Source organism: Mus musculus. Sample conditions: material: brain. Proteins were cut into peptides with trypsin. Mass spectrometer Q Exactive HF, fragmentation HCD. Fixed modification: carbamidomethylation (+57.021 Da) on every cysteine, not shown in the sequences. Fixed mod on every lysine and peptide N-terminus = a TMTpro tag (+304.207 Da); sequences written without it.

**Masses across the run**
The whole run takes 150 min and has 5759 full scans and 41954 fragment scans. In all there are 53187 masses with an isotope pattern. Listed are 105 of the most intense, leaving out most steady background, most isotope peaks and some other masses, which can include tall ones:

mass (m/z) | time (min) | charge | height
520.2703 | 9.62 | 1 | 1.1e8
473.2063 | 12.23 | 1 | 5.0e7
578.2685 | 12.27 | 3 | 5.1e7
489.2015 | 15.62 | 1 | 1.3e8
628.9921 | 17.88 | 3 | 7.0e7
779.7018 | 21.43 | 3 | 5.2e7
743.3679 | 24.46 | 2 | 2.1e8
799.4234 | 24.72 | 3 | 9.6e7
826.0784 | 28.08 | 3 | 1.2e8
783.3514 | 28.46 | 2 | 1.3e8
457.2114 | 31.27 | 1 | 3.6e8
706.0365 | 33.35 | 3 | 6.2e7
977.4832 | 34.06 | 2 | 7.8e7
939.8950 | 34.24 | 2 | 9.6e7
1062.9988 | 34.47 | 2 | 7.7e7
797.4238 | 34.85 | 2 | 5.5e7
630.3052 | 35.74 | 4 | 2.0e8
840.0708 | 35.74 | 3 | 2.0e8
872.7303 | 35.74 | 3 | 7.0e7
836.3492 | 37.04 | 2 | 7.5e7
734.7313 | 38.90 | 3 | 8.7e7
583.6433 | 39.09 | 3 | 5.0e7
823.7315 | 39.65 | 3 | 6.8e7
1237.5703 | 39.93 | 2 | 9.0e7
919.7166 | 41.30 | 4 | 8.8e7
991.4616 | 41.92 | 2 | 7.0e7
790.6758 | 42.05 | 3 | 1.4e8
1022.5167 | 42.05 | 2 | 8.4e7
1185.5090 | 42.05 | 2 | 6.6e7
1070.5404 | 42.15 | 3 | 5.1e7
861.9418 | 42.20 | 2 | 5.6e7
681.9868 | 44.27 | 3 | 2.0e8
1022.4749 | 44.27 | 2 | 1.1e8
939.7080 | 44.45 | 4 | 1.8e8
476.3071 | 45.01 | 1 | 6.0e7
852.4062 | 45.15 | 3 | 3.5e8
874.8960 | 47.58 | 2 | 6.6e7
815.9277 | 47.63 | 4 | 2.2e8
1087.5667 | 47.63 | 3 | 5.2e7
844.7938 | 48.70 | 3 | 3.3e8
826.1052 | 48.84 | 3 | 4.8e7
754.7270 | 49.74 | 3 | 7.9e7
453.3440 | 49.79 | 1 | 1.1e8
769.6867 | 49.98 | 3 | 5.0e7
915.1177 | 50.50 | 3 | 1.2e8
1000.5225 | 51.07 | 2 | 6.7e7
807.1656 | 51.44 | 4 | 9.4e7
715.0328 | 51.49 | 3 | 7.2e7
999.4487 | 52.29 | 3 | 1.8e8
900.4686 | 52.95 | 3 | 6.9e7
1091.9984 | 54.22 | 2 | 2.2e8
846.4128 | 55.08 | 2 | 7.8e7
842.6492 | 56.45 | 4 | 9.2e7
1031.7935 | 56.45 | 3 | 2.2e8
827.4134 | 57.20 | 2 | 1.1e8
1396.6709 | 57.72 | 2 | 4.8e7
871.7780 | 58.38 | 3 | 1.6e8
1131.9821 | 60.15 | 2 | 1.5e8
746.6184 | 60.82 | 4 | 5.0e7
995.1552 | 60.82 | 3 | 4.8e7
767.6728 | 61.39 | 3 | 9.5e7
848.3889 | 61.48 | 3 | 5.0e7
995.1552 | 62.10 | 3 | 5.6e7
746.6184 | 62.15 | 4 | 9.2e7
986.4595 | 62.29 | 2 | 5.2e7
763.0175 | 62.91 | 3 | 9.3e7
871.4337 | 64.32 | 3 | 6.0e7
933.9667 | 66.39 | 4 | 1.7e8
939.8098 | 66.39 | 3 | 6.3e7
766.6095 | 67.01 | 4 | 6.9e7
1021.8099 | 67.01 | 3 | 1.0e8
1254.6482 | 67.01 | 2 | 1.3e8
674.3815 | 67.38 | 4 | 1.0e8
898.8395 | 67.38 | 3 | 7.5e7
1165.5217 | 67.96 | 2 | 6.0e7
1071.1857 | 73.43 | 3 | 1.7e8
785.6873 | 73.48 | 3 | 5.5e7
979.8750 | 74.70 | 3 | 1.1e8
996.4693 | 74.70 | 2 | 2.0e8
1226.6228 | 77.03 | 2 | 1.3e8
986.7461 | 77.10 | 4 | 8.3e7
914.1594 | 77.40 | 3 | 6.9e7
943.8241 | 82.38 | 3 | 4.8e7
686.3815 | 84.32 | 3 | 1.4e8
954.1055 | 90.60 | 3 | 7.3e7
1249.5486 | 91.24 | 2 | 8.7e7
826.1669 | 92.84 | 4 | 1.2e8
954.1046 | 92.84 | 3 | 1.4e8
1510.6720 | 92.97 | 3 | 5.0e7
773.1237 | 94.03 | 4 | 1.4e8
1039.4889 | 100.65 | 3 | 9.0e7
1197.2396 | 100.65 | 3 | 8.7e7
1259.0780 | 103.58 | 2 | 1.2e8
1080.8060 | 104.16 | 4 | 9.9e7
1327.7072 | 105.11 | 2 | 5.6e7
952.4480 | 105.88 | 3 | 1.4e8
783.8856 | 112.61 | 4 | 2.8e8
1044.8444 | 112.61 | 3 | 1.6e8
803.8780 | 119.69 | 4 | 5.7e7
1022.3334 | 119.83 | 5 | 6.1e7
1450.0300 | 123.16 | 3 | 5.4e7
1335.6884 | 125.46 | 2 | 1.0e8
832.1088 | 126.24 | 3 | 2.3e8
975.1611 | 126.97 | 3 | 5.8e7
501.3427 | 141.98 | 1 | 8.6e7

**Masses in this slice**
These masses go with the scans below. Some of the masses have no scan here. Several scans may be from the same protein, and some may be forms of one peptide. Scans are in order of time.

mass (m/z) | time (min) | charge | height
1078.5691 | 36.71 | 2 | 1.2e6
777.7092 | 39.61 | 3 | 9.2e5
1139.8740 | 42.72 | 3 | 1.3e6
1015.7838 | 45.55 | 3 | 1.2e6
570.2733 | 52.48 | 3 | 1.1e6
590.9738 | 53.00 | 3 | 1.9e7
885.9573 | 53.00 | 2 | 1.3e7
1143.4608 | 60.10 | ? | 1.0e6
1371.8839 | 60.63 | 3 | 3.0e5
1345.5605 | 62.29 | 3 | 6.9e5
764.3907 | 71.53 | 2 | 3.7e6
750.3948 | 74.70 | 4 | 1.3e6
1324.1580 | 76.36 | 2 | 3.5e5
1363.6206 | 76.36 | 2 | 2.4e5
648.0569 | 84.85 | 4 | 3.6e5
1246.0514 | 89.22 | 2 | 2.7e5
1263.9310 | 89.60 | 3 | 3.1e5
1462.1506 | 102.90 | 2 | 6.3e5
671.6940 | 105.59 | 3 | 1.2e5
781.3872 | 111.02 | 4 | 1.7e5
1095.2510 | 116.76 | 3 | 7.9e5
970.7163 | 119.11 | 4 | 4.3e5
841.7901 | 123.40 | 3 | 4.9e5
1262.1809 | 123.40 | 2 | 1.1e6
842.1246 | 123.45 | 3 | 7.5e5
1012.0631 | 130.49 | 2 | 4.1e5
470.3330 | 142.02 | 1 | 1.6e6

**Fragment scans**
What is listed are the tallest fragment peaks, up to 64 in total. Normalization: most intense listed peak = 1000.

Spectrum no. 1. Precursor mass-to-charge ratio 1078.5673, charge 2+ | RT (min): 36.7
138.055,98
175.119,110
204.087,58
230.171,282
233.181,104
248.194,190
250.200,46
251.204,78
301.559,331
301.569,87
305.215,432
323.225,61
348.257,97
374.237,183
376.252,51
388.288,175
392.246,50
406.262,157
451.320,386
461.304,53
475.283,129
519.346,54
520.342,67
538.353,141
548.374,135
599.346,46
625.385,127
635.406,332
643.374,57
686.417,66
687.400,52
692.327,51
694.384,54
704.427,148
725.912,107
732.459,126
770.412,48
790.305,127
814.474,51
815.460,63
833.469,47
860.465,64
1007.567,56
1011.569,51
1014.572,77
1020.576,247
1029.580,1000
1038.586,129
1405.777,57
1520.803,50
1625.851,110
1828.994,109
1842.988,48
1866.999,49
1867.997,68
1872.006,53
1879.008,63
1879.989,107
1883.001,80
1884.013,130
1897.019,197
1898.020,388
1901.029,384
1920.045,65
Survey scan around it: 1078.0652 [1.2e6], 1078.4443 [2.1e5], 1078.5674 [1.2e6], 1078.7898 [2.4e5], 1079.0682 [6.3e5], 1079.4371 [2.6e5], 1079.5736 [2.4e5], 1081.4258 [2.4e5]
Matched peaks: 451.320 y1 +K, 538.353 y2 +S, 625.385 y3 +S, 406.262 b1 +T, 519.346 b2 +L, 520.342 y2-H2O, 833.469 b6-H2O, 305.215 tag ion
Likeliest peptide: TLTSGSRES(+79.97)NISSK isolated at M+1 (30%); alternatively TLT(+79.97)SGSRESNISSK isolated at M+1 (25%); alternatively TLTS(+79.97)GSRESNISSK isolated at M+1 (20%); alternatively TLTSGS(+79.97)RESNISSK isolated at M+1 (10%)
The doubt is over which residue is modified.
From: BTB/POZ domain-containing protein KCTD16 (Kctd16, Q5DTY9)

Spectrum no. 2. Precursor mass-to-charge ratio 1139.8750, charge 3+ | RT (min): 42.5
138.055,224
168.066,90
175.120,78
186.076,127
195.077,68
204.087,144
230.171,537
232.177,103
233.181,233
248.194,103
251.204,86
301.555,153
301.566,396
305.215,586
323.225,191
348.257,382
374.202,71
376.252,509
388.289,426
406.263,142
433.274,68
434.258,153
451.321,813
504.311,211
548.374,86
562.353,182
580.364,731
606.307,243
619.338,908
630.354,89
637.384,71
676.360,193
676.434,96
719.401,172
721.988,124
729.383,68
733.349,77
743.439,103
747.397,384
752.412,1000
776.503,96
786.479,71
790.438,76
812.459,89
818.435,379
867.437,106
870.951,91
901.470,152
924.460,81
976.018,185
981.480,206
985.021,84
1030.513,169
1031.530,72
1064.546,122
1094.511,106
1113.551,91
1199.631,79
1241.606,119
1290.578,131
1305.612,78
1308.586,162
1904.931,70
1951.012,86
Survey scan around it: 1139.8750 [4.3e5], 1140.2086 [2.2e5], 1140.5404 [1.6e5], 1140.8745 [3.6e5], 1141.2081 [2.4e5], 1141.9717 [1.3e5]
Matched peaks: 451.321 y1 +K, 580.364 y2 +E, 752.412 y4 +GD, 867.437 y5 +D, 924.460 y6 +G, 981.480 y7 +G, 376.252 b1 +A, 504.311 b2 +Q, 619.338 b3 +D, 676.360 b4 +G, 747.397 b5 +A, 818.435 b6 +A, 1094.511 b8 +M(+15.99)E, 562.353 y2-H2O, 1308.586 y10-H3PO4, 870.951 y11-H3PO4^2, 976.018 y13-H3PO4^2, 729.383 b5-H2O, 901.470 b7-CH4SO, 1030.513 b8-CH4SO, 1305.612 b10-CH4SO, 348.257 a1, 719.401 a5, 790.438 a6, 305.215 tag ion
Likeliest peptide: AQDGAAM(+15.99)EM(+15.99)QPLKS(+79.97)EEGGDGDEK (99%)
From: Plasma membrane calcium-transporting ATPase 1 (Atp2b1, G5E829)

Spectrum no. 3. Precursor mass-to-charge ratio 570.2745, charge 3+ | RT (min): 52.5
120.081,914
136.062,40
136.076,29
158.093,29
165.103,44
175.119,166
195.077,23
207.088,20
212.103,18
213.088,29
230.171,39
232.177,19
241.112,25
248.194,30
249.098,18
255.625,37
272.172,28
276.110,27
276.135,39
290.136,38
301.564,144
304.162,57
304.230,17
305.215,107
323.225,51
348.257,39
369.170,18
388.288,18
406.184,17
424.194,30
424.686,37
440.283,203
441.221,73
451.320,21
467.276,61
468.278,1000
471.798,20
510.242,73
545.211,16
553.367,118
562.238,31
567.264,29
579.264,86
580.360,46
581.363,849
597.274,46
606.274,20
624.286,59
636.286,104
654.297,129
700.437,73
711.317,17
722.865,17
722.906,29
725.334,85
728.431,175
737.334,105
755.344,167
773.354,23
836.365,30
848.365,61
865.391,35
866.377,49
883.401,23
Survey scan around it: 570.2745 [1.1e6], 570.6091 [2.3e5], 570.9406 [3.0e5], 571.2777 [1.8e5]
Matched peaks: 175.119 y1 +R, 304.162 y2 +E, 441.221 y3 +H, 468.278 b1 +Y, 581.363 b2 +L, 728.431 b3 +F, 158.093 y1-NH3, 424.194 y3-NH3, 510.242 y4-H3PO4, 255.625 y4-H3PO4^2, 597.274 y5-H3PO4, 654.297 y6-H3PO4, 755.344 y7-H3PO4, 883.401 y8-H3PO4, 440.283 a1, 553.367 a2, 700.437 a3, 276.135 internal-FQ, 120.081 immonium F, 136.076 immonium Y, 305.215 tag ion
Likeliest peptide: YLFQTGSS(+79.97)HER (95%)
From: Nesprin-1 (Syne1, Q6ZWR6)

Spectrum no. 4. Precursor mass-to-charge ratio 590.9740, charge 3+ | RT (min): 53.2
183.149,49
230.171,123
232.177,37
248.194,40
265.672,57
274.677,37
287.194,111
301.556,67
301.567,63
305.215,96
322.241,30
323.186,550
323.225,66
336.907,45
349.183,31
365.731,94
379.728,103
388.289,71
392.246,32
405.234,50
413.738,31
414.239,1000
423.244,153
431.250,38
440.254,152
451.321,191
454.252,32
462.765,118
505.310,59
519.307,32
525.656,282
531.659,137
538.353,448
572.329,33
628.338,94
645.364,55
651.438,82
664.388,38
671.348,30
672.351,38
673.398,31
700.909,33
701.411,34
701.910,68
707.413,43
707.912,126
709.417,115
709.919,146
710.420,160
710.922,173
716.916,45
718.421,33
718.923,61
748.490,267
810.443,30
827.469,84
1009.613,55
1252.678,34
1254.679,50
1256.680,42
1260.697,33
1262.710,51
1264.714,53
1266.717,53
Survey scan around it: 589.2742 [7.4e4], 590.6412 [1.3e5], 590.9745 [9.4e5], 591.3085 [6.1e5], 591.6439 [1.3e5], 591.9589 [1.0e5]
Matched peaks: 451.321 y1 +K, 538.353 y2 +S, 651.438 y3 +I, 748.490 y4 +P, 265.672 b2-H3PO4^2, 645.364 b3-H3PO4, 323.186 b3-H3PO4^2, 379.728 b4-H3PO4^2, 305.215 tag ion
Likeliest peptide: S(+79.97)RDLS(+79.97)PISK (95%)
From: Voltage-dependent calcium channel gamma-3 subunit (Cacng3, Q9JJV5)

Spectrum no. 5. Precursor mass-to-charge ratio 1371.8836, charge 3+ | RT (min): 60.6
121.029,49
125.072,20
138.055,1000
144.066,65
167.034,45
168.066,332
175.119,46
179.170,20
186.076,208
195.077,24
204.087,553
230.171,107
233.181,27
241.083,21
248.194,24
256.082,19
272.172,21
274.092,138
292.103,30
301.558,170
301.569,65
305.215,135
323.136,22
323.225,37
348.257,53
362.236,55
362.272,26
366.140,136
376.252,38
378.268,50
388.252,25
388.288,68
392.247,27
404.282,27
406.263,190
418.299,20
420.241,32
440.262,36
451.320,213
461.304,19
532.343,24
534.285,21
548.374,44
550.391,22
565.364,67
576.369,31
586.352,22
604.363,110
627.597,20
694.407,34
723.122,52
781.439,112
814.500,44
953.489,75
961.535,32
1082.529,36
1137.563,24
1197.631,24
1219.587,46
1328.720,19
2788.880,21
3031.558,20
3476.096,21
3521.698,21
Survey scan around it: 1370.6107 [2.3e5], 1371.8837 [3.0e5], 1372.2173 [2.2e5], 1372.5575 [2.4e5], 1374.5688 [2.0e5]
Matched peaks: 451.320 y1 +K, 565.364 y2 +N, 694.407 y3 +E, 781.439 y4 +S, 953.489 y6 +GD, 1082.529 y7 +E, 1219.587 y8 +H, 406.263 b1 +T, 604.363 b3 +PT, 814.500 b5 +PL, 961.535 b6 +M(+15.99), 586.352 b3-H2O, 378.268 a1, 576.369 a3, 305.215 tag ion
Likeliest peptide: TPTPLM(+15.99)ANDS(+79.97)TET(+79.97)S(+79.97)EAGEEEEDHEGDSENK (25%); alternatively TPTPLM(+15.99)ANDS(+79.97)T(+79.97)ETS(+79.97)EAGEEEEDHEGDSENK (25%); alternatively TPTPLM(+15.99)ANDS(+79.97)T(+79.97)ET(+79.97)SEAGEEEEDHEGDSENK (20%); alternatively TPTPLM(+15.99)ANDST(+79.97)ET(+79.97)S(+79.97)EAGEEEEDHEGDSENK (15%)
The doubt is over which residue is modified.
From: Synaptic vesicle membrane protein VAT-1 homolog-like (Vat1l, Q80TB8)

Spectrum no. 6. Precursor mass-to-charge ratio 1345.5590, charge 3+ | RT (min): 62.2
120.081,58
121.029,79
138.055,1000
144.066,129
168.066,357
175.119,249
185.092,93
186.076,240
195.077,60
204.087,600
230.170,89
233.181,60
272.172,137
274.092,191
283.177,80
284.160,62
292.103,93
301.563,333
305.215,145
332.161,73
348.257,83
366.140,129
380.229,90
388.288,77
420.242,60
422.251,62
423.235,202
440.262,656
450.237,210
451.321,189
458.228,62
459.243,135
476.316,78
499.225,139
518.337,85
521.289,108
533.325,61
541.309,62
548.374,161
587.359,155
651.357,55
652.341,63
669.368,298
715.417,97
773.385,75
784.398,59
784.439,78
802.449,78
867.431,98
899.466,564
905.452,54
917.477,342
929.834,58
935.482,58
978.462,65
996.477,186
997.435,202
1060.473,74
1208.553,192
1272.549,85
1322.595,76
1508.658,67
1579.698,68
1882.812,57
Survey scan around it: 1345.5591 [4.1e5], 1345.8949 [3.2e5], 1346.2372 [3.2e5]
Matched peaks: 175.119 y1 +R, 440.262 y4 +PPA, 541.309 y5 +T, 669.368 y6 +Q, 784.398 y7 +D, 1060.473 y9 +EM(+15.99), 1272.549 y11 +PD, 518.337 b2 +GR, 422.251 y4-H2O, 423.235 y4-NH3, 651.357 y6-H2O, 652.341 y6-NH3, 867.431 y8-CH4SO, 996.477 y9-CH4SO, 1208.553 y11-CH4SO, 1322.595 y12-CH4SO, 1508.658 y14-CH4SO, 1579.698 y15-CH4SO, 1882.812 y18-CH4SO, 587.359 b3-H3PO4, 715.417 b4-H3PO4, 802.449 b5-H3PO4, 917.477 b6-H3PO4, 997.435 b6-H2O, 459.243 b6-H3PO4^2, 499.225 b6-H2O^2, 332.161 internal-PSF, 120.081 immonium F, 305.215 tag ion
Likeliest peptide: GRS(+79.97)QSDPSFLS(+79.97)DSSATSTDAGENPDEM(+15.99)DQTPPAR isolated at M+1 (15%); alternatively GRS(+79.97)QSDPSFLSDSS(+79.97)ATSTDAGENPDEM(+15.99)DQTPPAR isolated at M+1 (15%); alternatively GRS(+79.97)QSDPSFLSDS(+79.97)SATSTDAGENPDEM(+15.99)DQTPPAR isolated at M+1 (15%); alternatively GRS(+79.97)QSDPSFLSDSSATS(+79.97)TDAGENPDEM(+15.99)DQTPPAR isolated at M+1 (10%)
The doubt is over which residue is modified.
From: Phosphatase and actin regulator 3 (Phactr3, Q8BYK5), if the peptide is right

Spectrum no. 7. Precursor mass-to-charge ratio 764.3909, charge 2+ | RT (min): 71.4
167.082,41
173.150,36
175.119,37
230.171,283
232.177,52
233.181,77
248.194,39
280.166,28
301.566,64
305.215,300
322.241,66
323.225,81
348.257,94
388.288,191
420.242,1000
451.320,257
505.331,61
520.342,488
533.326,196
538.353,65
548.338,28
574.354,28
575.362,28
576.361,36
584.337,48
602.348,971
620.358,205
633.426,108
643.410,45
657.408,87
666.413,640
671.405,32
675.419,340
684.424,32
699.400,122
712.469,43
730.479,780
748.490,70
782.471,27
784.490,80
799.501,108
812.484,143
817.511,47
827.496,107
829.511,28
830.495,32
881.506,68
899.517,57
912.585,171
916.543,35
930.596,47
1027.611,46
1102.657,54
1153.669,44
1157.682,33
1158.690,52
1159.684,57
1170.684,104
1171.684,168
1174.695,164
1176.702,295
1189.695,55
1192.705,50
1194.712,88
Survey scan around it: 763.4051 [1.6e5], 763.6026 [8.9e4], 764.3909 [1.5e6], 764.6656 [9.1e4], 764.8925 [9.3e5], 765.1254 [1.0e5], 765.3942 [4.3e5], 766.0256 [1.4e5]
Matched peaks: 451.320 y1 +K, 420.242 b1 +D, 533.326 b2 +L, 520.342 y2-H3PO4, 633.426 y3-H3PO4, 730.479 y4-H3PO4, 602.348 b3-H3PO4, 699.400 b4-H3PO4, 812.484 b5-H3PO4, 505.331 a2, 305.215 tag ion
Likeliest peptide: DLS(+79.97)PIS(+79.97)K (99%)
From: Voltage-dependent calcium channel gamma-3 subunit (Cacng3, Q9JJV5)

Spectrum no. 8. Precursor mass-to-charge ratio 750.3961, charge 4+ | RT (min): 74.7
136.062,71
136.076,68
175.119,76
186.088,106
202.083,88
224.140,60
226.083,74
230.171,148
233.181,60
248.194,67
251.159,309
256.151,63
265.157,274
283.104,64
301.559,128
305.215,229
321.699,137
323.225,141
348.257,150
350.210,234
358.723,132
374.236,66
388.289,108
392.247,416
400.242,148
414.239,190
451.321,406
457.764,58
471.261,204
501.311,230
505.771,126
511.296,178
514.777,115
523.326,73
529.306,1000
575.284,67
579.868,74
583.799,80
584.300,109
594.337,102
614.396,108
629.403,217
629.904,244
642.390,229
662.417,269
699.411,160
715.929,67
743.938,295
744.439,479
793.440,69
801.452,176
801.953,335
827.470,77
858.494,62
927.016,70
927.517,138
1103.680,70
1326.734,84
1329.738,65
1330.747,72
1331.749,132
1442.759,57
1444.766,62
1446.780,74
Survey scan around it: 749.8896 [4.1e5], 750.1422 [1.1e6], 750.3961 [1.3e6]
Matched peaks: 451.321 y1 +K, 392.247 b1 +S, 529.306 b2 +H, 265.157 b2^2, 642.390 b3 +L, 321.699 b3^2, 511.296 b2-H2O, 256.151 b2-H2O^2, 501.311 a2, 614.396 a3, 305.215 tag ion
Likeliest peptide: SHLS(+79.97)PSQTEHSQPFVRTSRK isolated at M+1 (30%); alternatively SHLSPS(+79.97)QTEHSQPFVRTSRK isolated at M+1 (5%); alternatively SHLSPSQTEHS(+79.97)QPFVRTSRK isolated at M+1 (5%); alternatively SHLSPSQT(+79.97)EHSQPFVRTSRK isolated at M+1 (5%)
The doubt is over which residue is modified.
From: Protein cordon-bleu (Cobl, Q5NBX1), if the peptide is right

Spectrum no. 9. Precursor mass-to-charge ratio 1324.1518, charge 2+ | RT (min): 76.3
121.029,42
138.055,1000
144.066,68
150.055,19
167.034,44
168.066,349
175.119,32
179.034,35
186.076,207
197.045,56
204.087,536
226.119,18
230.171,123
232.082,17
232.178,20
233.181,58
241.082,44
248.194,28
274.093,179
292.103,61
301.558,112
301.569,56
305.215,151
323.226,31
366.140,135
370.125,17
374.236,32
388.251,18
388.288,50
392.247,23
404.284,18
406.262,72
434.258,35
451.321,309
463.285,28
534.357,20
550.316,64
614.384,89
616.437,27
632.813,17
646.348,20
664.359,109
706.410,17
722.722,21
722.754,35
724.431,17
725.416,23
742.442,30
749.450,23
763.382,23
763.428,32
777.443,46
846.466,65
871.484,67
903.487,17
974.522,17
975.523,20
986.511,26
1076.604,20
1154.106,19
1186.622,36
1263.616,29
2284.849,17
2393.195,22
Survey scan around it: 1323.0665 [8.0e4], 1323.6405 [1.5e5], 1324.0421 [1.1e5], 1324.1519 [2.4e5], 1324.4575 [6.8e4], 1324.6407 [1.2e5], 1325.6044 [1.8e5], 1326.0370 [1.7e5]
Matched peaks: 451.321 y1 +K, 614.384 y2 +Y, 742.442 y3 +Q, 871.484 y4 +E, 986.511 y5 +D, 1186.622 y7 +SL, 406.262 b1 +T, 463.285 b2 +G, 550.316 b3 +S, 664.359 b4 +N, 777.443 b5 +I, 724.431 y3-H2O, 725.416 y3-NH3, 646.348 b4-H2O, 846.466 b6-H3PO4, 903.487 b7-H3PO4, 974.522 b8-H3PO4, 1263.616 b11-H3PO4, 749.450 a5, 305.215 tag ion, 975.523 b8-H3PO4+i
Likeliest peptide: TGSNIS(+79.97)GASSDVSLDEQYK isolated at M+1 (85%); alternatively TGSNISGAS(+79.97)SDVSLDEQYK isolated at M+1 (5%); alternatively TGSNISGASS(+79.97)DVSLDEQYK isolated at M+1 (5%)
The doubt is over which residue is modified.
From: Oxysterol-binding protein 1 (Osbp, Q3B7Z2)

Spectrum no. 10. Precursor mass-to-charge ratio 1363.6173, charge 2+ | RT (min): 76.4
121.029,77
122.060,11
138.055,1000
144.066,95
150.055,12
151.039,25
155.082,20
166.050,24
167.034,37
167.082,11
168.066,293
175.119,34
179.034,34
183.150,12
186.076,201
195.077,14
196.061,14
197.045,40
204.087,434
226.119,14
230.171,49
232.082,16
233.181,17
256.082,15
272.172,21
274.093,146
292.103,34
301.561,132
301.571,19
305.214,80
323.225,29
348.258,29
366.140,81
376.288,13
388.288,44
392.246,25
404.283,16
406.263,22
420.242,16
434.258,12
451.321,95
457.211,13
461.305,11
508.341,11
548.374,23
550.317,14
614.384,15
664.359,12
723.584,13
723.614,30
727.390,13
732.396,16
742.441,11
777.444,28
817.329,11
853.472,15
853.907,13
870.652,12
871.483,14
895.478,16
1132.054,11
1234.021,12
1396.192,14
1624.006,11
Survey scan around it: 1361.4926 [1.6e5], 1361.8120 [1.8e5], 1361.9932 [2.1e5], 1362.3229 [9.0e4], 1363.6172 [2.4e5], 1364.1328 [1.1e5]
Matched peaks: 451.321 y1 +K, 614.384 y2 +Y, 742.441 y3 +Q, 871.483 y4 +E, 406.263 b1 +T, 550.317 b3 +GS, 664.359 b4 +N, 777.444 b5 +I, 853.472 y4-H2O, 305.214 tag ion
Likeliest peptide: TGSNIS(+79.97)GASSDVS(+79.97)LDEQYK (35%); alternatively TGSNIS(+79.97)GASS(+79.97)DVSLDEQYK (15%); alternatively TGSNIS(+79.97)GAS(+79.97)SDVSLDEQYK (15%); alternatively TGSNISGAS(+79.97)SDVS(+79.97)LDEQYK (10%)
The doubt is over which residue is modified.
From: Oxysterol-binding protein 1 (Osbp, Q3B7Z2), if the peptide is right

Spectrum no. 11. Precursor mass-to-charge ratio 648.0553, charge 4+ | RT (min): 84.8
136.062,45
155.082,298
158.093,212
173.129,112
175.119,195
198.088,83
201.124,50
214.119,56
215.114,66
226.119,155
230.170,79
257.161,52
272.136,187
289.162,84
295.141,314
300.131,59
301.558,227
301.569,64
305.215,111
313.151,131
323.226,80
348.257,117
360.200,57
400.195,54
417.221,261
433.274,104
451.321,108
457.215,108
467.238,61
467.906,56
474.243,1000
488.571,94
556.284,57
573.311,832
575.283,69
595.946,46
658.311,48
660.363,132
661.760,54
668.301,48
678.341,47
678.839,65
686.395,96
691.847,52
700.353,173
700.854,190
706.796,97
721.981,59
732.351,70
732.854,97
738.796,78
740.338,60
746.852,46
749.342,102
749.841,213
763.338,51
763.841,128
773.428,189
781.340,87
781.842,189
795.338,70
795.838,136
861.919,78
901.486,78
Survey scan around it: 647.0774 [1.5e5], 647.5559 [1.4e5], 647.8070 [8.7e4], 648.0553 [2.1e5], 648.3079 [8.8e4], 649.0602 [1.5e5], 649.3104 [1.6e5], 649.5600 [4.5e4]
Matched peaks: nothing assigned
Likeliest peptide: unidentified

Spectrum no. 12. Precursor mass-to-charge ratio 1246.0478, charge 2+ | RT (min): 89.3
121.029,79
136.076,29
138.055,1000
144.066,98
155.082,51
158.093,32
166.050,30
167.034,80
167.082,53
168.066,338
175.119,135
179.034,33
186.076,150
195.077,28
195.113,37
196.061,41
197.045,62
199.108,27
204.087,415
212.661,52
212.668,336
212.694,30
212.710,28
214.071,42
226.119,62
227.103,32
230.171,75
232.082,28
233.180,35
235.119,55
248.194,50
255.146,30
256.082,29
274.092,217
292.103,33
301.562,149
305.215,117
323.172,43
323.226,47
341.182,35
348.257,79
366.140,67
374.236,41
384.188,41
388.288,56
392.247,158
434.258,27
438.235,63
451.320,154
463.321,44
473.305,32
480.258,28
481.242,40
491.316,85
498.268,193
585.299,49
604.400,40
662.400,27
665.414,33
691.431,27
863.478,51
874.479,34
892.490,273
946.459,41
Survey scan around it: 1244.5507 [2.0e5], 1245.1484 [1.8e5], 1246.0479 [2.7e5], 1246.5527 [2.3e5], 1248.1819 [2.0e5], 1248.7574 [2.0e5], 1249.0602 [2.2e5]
Matched peaks: 175.119 y1 +R, 498.268 y4 +PPE, 585.299 y5 +S, 892.490 y8 +PPL, 392.247 b1 +S, 491.316 b2 +V, 604.400 b3 +L, 691.431 b4 +S, 863.478 b6 +GD, 158.093 y1-NH3, 384.188 y3-NH3, 480.258 y4-H2O, 481.242 y4-NH3, 874.479 y8-H2O, 473.305 b2-H2O, 463.321 a2, 305.215 tag ion
Likeliest peptide: SVLSGDDS(+79.97)TGS(+79.97)EPPLSPPER (45%); alternatively SVLSGDDS(+79.97)T(+79.97)GSEPPLSPPER (25%); alternatively SVLSGDDST(+79.97)GS(+79.97)EPPLSPPER (15%)
The doubt is over which residue is modified.
From: Voltage-gated potassium channel KCNC2 (Kcnc2, Q14B80)

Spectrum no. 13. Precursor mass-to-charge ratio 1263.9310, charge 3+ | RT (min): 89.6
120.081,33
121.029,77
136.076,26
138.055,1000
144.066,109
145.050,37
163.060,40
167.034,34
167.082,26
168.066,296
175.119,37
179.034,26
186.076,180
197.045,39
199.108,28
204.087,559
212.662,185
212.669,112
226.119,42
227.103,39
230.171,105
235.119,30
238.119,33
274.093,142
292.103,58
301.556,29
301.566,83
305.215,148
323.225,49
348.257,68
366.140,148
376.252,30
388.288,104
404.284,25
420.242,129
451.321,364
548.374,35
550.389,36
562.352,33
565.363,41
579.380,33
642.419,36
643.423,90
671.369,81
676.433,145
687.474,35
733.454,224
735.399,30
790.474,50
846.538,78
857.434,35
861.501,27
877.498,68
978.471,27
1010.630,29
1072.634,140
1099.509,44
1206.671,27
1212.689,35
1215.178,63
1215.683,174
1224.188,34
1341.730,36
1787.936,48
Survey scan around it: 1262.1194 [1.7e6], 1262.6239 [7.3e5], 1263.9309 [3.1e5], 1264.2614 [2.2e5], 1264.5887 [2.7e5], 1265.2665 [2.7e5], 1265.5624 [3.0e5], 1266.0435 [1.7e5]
Matched peaks: 451.321 y1 +K, 579.380 y2 +Q, 676.433 y3 +P, 733.454 y4 +G, 846.538 y5 +L, 1072.634 y7 +PE, 420.242 b1 +D, 1341.730 b6, 671.369 b6^2, 735.399 b7^2 +Q, 857.434 b9^2 +ED, 562.352 y2-NH3, 1212.689 y9-H3PO4, 1099.509 b14-H3PO4^2, 1010.630 a3, 305.215 tag ion
Likeliest peptide: DKWSTDQEDGS(+79.97)DQDLAGT(+79.97)PELGPQK (99%)
From: Protein cordon-bleu (Cobl, Q5NBX1)

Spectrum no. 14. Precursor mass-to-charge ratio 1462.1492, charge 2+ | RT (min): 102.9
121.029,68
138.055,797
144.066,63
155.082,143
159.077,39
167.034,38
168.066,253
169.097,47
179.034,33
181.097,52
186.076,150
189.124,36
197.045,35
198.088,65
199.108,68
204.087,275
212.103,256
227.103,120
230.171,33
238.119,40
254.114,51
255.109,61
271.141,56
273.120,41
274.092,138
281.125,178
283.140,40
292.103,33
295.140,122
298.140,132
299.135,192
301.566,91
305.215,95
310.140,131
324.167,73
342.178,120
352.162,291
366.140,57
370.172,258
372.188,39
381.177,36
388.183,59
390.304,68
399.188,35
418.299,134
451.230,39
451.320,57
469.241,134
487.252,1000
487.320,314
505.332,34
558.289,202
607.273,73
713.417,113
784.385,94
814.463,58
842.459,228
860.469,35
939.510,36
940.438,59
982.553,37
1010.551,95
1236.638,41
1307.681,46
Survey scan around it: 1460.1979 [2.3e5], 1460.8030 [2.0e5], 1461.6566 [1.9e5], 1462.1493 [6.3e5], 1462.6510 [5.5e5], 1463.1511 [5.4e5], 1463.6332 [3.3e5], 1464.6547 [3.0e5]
Matched peaks: 189.124 y2 +AV, 487.252 y6, 558.289 y7 +A, 784.385 y9 +PE, 418.299 b1 +L, 940.438 b5, 372.188 y5-H2O, 469.241 y6-H2O, 487.320 b2-H3PO4, 713.417 b4-H3PO4, 842.459 b5-H3PO4, 939.510 b6-H3PO4, 1010.551 b7-H3PO4, 1236.638 b9-H3PO4, 1307.681 b10-H3PO4, 390.304 a1, 212.103 internal-PGG, 273.120 internal-GGSA, 283.140 internal-APGG, 298.140 internal-EPA, 299.135 internal-PGGS, 370.172 internal-PGGSA, 399.188 internal-APET, 305.215 tag ion
Likeliest peptide: LS(+79.97)PEEPAPEAPETPET(+79.97)PEAPGGSAV (50%); alternatively LS(+79.97)PEEPAPEAPET(+79.97)PETPEAPGGSAV (50%)
The doubt is over which residue is modified.
From: TSC22 domain family protein 3 (Tsc22d3, Q9Z2S7)

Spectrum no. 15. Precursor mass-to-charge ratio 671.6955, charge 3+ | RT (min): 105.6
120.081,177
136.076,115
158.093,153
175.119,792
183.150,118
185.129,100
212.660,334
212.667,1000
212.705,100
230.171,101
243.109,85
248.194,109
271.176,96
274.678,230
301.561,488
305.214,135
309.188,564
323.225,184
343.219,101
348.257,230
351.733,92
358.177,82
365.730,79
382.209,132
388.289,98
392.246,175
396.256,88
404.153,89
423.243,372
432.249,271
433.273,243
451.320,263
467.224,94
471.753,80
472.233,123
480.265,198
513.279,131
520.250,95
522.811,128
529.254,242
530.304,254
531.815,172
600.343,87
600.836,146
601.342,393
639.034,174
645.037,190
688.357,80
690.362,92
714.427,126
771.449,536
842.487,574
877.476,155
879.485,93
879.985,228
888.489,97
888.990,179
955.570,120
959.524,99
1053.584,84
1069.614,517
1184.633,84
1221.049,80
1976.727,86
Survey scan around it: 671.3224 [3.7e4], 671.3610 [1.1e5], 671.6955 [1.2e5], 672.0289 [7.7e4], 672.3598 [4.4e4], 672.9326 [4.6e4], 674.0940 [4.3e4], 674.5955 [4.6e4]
Matched peaks: 175.119 y1 +R, 530.304 y5, 601.342 y6 +A, 714.427 y7 +L, 771.449 y8 +G, 842.487 y9 +A, 955.570 y10 +I, 1069.614 y11 +N, 1184.633 y12 +N(+0.98), 392.246 b1 +S, 274.678 b2^2 +R, 358.177 b3^2 +S(+79.97), 472.233 b5^2 +LN(+0.98), 529.254 b6^2 +N, 158.093 y1-NH3, 271.176 y2-NH3, 513.279 y5-NH3, 309.188 b3-H3PO4^2, 365.730 b4-H3PO4^2, 423.243 b5-H3PO4^2, 959.524 b6-H3PO4, 480.265 b6-H3PO4^2, 520.250 b6-H2O^2, 600.836 b9-H3PO4^2, 185.129 internal-IA, 243.109 internal-AGN, 305.214 tag ion
Likeliest peptide: SRS(+79.97)LN(+0.98)NIAGLAGNALR isolated at M+1 (90%)
From: Voltage-gated potassium channel KCNC2 (Kcnc2, Q14B80)

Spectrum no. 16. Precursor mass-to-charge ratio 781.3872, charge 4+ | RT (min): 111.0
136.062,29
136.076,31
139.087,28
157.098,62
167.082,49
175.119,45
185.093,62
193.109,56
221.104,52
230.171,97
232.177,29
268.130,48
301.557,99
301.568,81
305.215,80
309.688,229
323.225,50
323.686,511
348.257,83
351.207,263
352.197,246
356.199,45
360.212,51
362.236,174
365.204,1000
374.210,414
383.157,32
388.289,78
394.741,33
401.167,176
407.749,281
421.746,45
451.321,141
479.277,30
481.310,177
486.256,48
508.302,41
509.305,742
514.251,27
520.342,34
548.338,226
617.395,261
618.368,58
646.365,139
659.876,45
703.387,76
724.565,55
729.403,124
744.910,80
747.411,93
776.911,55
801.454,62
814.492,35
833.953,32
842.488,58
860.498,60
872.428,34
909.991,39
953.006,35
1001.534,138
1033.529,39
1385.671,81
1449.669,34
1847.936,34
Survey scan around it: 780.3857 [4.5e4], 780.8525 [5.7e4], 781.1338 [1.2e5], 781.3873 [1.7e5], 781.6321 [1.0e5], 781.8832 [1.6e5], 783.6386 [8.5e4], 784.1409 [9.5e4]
Matched peaks: 451.321 y1 +K, 362.236 b1 +G, 509.305 b2 +F, 646.365 b3 +H, 323.686 b3^2, 747.411 b4 +T, 374.210 b4^2, 860.498 b5 +I, 479.277 b6^2 +P, 520.342 y2-H3PO4, 617.395 y3-H3PO4, 729.403 b4-H2O, 365.204 b4-H2O^2, 842.488 b5-H2O, 421.746 b5-H2O^2, 481.310 a2, 618.368 a3, 157.098 internal-PS-CO, 167.082 internal-PS-H2O, 185.093 internal-PS, 352.197 internal-HTI, 401.167 internal-PSTD, 514.251 internal-PSTDI, 305.215 tag ion
Likeliest peptide: GFHTIPSTDISM(+15.99)FTLS(+79.97)RDPS(+79.97)K isolated at M+1 (20%); alternatively GFHTIPS(+79.97)TDISM(+15.99)FTLSRDPS(+79.97)K isolated at M+1 (20%); alternatively GFHTIPSTDIS(+79.97)M(+15.99)FTLSRDPS(+79.97)K isolated at M+1 (15%); alternatively GFHTIPST(+79.97)DISM(+15.99)FTLSRDPS(+79.97)K isolated at M+1 (15%)
The doubt is over which residue is modified.
From: Voltage-dependent calcium channel gamma-3 subunit (Cacng3, Q9JJV5), if the peptide is right

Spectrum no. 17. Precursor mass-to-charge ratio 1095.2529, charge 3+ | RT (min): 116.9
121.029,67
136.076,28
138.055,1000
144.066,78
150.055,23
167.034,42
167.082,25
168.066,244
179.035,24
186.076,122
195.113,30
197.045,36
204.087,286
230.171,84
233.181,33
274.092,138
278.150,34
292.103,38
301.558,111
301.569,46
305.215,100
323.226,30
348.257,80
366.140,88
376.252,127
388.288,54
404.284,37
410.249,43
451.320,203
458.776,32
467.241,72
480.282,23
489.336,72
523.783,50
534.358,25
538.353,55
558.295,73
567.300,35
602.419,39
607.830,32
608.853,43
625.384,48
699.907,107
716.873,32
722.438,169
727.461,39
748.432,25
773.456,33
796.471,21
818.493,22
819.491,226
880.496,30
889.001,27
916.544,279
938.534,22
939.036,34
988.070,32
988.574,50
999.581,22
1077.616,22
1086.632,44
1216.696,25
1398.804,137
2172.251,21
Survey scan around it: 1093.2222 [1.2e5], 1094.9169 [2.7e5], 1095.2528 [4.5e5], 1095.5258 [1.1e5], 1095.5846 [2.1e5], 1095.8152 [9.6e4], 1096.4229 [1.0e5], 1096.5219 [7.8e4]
Matched peaks: nothing assigned
Likeliest peptide: no confident match

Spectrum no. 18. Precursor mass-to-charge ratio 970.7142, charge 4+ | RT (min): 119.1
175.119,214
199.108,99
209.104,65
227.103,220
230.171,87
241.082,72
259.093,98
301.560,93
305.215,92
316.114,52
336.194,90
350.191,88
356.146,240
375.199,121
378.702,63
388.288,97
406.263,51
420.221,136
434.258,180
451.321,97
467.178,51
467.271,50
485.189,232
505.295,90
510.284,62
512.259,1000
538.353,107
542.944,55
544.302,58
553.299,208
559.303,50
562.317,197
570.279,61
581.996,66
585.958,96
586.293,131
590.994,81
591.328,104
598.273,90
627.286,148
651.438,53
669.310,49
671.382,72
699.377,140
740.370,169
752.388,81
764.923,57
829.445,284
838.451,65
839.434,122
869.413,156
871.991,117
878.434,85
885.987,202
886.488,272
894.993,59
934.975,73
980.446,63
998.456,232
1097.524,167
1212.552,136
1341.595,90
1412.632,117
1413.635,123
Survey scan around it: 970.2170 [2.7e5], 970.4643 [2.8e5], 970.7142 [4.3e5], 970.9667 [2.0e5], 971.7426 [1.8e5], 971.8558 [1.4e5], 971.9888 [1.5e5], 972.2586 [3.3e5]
Matched peaks: 175.119 y1 +R, 375.199 y3 +AE, 512.259 y4 +H, 627.286 y5 +D, 740.370 y6 +I, 869.413 y7 +E, 998.456 y8 +E, 1097.524 y9 +V, 1212.552 y10 +D, 1341.595 y11 +E, 1412.632 y12 +A, 434.258 b1 +E, 505.295 b2 +A, 562.317 b3 +G, 699.377 b4 +H, 350.191 b4^2, 378.702 b5^2 +G, 542.944 b9^3, 878.434 b10^2 +E, 585.958 b10^3, 934.975 b11^2 +I, 980.446 y8-H2O, 544.302 b3-H2O, 839.434 b6-H3PO4, 420.221 b6-H3PO4^2, 764.923 b9-H3PO4^2, 829.445 b10-H3PO4^2, 885.987 b11-H3PO4^2, 406.263 a1, 671.382 a4, 199.108 internal-PE-CO, 209.104 internal-HA, 227.103 internal-PE, 241.082 internal-EE-H2O, 259.093 internal-EE, 316.114 internal-AED, 356.146 internal-PEE, 485.189 internal-PEEE, 598.273 internal-PEEEL, 669.310 internal-PEEELA, 305.215 tag ion, 586.293 b10^3+i, 886.488 b11-H3PO4^2+i, 1413.635 y12+i
Likeliest peptide: EAGHGT(+79.97)QKEEIPEEELAEDVEEIDHAER isolated at M+2 (99%)
From: Plasma membrane calcium-transporting ATPase 1 (Atp2b1, G5E829)

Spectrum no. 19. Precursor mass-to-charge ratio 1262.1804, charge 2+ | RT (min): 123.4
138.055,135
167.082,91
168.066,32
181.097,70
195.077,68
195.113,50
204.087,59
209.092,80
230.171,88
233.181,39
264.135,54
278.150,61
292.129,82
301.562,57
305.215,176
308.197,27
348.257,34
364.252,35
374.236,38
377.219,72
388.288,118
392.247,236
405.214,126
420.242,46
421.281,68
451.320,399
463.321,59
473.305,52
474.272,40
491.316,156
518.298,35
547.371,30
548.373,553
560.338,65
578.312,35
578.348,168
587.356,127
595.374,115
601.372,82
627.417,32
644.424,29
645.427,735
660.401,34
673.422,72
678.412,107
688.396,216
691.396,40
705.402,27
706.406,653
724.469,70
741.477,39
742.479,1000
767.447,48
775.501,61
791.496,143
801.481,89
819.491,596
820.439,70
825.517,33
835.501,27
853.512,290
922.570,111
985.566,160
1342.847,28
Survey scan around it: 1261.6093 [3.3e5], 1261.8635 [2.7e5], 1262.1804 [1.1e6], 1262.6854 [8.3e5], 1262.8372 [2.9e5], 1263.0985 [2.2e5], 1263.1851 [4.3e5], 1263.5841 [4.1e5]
Matched peaks: 451.320 y1 +K, 548.373 y2 +P, 645.427 y3 +P, 742.479 y4 +P, 392.247 b1 +S, 491.316 b2 +V, 578.348 b3 +S, 706.406 b4 +Q, 819.491 b5 +L, 627.417 y3-H2O, 724.469 y4-H2O, 825.517 y5-H3PO4, 922.570 y6-H3PO4, 1342.847 y10-H3PO4, 473.305 b2-H2O, 560.338 b3-H2O, 688.396 b4-H2O, 801.481 b5-H2O, 985.566 b7-H3PO4, 364.252 a1, 463.321 a2, 678.412 a4, 791.496 a5, 195.113 internal-PP, 308.197 internal-PPL, 421.281 internal-PPLL, 305.215 tag ion
Likeliest peptide: SVSQLPS(+79.97)PPLLPT(+79.97)PPPK (99%)
From: Phosphatase and actin regulator 3 (Phactr3, Q8BYK5)

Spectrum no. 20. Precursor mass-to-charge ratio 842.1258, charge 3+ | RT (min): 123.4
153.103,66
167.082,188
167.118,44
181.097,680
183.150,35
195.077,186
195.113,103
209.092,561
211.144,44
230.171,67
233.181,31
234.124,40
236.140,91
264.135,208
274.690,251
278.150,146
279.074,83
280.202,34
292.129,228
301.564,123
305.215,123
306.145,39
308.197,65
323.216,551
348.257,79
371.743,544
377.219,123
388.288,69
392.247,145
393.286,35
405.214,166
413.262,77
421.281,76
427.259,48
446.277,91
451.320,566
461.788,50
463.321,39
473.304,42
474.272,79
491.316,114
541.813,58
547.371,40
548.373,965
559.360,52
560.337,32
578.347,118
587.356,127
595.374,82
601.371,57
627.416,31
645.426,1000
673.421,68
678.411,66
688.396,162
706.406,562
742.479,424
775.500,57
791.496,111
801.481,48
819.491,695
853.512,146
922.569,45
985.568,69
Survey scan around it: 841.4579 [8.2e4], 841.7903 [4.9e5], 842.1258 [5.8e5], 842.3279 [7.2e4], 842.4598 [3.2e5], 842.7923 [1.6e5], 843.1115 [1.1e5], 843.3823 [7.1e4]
Matched peaks: 451.320 y1 +K, 548.373 y2 +P, 274.690 y2^2, 645.426 y3 +P, 323.216 y3^2, 742.479 y4 +P, 371.743 y4^2, 392.247 b1 +S, 491.316 b2 +V, 578.347 b3 +S, 706.406 b4 +Q, 819.491 b5 +L, 627.416 y3-H2O, 413.262 y5-H3PO4^2, 922.569 y6-H3PO4, 461.788 y6-H3PO4^2, 473.304 b2-H2O, 560.337 b3-H2O, 688.396 b4-H2O, 801.481 b5-H2O, 985.568 b7-H3PO4, 463.321 a2, 678.411 a4, 791.496 a5, 167.118 internal-PP-CO, 183.150 internal-LP-CO, 195.113 internal-PP, 211.144 internal-LP, 279.074 internal-PT(+79.97), 308.197 internal-PPL, 421.281 internal-PPLL, 305.215 tag ion
Likeliest peptide: SVSQLPS(+79.97)PPLLPT(+79.97)PPPK isolated at M+1 (99%)
From: Phosphatase and actin regulator 3 (Phactr3, Q8BYK5)

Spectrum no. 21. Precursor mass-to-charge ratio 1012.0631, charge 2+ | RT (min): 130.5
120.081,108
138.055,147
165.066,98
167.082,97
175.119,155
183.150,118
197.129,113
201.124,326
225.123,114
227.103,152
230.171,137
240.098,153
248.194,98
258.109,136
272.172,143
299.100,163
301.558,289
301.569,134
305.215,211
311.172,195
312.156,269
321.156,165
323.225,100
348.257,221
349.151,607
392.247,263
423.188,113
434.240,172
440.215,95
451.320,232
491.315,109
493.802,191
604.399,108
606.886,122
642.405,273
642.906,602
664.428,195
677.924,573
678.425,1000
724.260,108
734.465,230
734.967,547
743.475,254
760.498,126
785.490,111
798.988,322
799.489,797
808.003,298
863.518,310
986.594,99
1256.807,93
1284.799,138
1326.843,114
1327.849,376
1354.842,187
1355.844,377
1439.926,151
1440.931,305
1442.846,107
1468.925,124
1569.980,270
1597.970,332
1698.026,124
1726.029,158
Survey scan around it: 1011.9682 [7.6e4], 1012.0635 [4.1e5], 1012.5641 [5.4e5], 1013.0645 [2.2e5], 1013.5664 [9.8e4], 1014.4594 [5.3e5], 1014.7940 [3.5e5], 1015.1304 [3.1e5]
Matched peaks: 299.100 y2 +LS(+79.97), 392.247 b1 +S, 491.315 b2 +V, 604.399 b3 +L, 760.498 b4 +R, 986.594 b6 +PE, 606.886 b8^2 +LL, 642.405 b9^2 +A, 1354.842 b10 +A, 677.924 b10^2, 734.465 b11^2 +I, 798.988 b12^2 +E, 201.124 y2-H3PO4, 743.475 b4-NH3, 1326.843 a10, 305.215 tag ion
Likeliest peptide: SVLRPELLAAIEQLS(+79.97) (99%)
From: UBX domain-containing protein 6 (Ubxn6, Q99PL6)

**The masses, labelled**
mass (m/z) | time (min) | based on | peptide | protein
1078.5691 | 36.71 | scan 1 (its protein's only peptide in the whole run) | TLTSGSRES(+79.97)NISSK isolated at M+1 (site uncertain) | Kctd16 (rests on one peptide)
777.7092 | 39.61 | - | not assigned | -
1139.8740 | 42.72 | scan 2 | AQDGAAM(+15.99)EM(+15.99)QPLKS(+79.97)EEGGDGDEK | Atp2b1
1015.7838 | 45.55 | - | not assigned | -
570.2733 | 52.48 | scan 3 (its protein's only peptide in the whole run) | YLFQTGSS(+79.97)HER | Syne1 (rests on one peptide)
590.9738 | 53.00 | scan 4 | S(+79.97)RDLS(+79.97)PISK | Cacng3
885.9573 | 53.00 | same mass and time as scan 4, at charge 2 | S(+79.97)RDLS(+79.97)PISK | Cacng3
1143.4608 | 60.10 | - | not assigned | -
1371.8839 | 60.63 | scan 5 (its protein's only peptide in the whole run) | TPTPLM(+15.99)ANDS(+79.97)TET(+79.97)S(+79.97)EAGEEEEDHEGDSENK (site uncertain) | Vat1l (rests on one peptide)
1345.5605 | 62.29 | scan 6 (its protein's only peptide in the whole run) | GRS(+79.97)QSDPSFLS(+79.97)DSSATSTDAGENPDEM(+15.99)DQTPPAR isolated at M+1 (only a guess) | Phactr3, if the peptide is right (rests on one peptide)
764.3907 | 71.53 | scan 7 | DLS(+79.97)PIS(+79.97)K | Cacng3
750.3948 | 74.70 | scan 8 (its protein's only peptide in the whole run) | SHLS(+79.97)PSQTEHSQPFVRTSRK isolated at M+1 (only a guess) | Cobl, if the peptide is right (rests on one peptide)
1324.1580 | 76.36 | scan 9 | TGSNIS(+79.97)GASSDVSLDEQYK isolated at M+1 (site uncertain) | Osbp
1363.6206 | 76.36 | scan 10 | TGSNIS(+79.97)GASSDVS(+79.97)LDEQYK (only a guess) | Osbp, if the peptide is right
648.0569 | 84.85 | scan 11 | not assigned | -
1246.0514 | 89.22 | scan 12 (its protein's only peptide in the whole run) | SVLSGDDS(+79.97)TGS(+79.97)EPPLSPPER (site uncertain) | Kcnc2 (rests on one peptide)
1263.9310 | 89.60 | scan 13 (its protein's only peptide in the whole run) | DKWSTDQEDGS(+79.97)DQDLAGT(+79.97)PELGPQK | Cobl (rests on one peptide)
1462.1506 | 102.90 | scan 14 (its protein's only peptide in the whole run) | LS(+79.97)PEEPAPEAPETPET(+79.97)PEAPGGSAV (site uncertain) | Tsc22d3 (rests on one peptide)
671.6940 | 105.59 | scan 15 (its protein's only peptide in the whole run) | SRS(+79.97)LN(+0.98)NIAGLAGNALR isolated at M+1 | Kcnc2 (rests on one peptide)
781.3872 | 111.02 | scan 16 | GFHTIPSTDISM(+15.99)FTLS(+79.97)RDPS(+79.97)K isolated at M+1 (only a guess) | Cacng3, if the peptide is right
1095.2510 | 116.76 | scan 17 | not assigned | -
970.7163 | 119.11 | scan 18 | EAGHGT(+79.97)QKEEIPEEELAEDVEEIDHAER isolated at M+2 | Atp2b1
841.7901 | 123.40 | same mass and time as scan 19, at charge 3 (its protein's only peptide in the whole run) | SVSQLPS(+79.97)PPLLPT(+79.97)PPPK | Phactr3 (rests on one peptide)
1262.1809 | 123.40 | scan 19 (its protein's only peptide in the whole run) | SVSQLPS(+79.97)PPLLPT(+79.97)PPPK | Phactr3 (rests on one peptide)
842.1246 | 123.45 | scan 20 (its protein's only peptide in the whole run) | SVSQLPS(+79.97)PPLLPT(+79.97)PPPK isolated at M+1 | Phactr3 (rests on one peptide)
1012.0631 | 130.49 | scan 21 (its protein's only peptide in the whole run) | SVLRPELLAAIEQLS(+79.97) | Ubxn6 (rests on one peptide)
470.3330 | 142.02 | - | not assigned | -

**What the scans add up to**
- Scans 2 and 18: 2 peptides of Plasma membrane calcium-transporting ATPase 1 (Atp2b1, G5E829). These scans cover residues 325-347 and 1071-1098 of its 1220 residues.
- Scans 4 and 7: 2 peptides of Voltage-dependent calcium channel gamma-3 subunit (Cacng3, Q9JJV5). These scans cover residues 244-252 of its 315 residues. Scan 16 may belong here too.
- Scans 12 and 15: 2 peptides of Voltage-gated potassium channel KCNC2 (Kcnc2, Q14B80). These scans cover residues 542-561 and 602-617 of its 642 residues.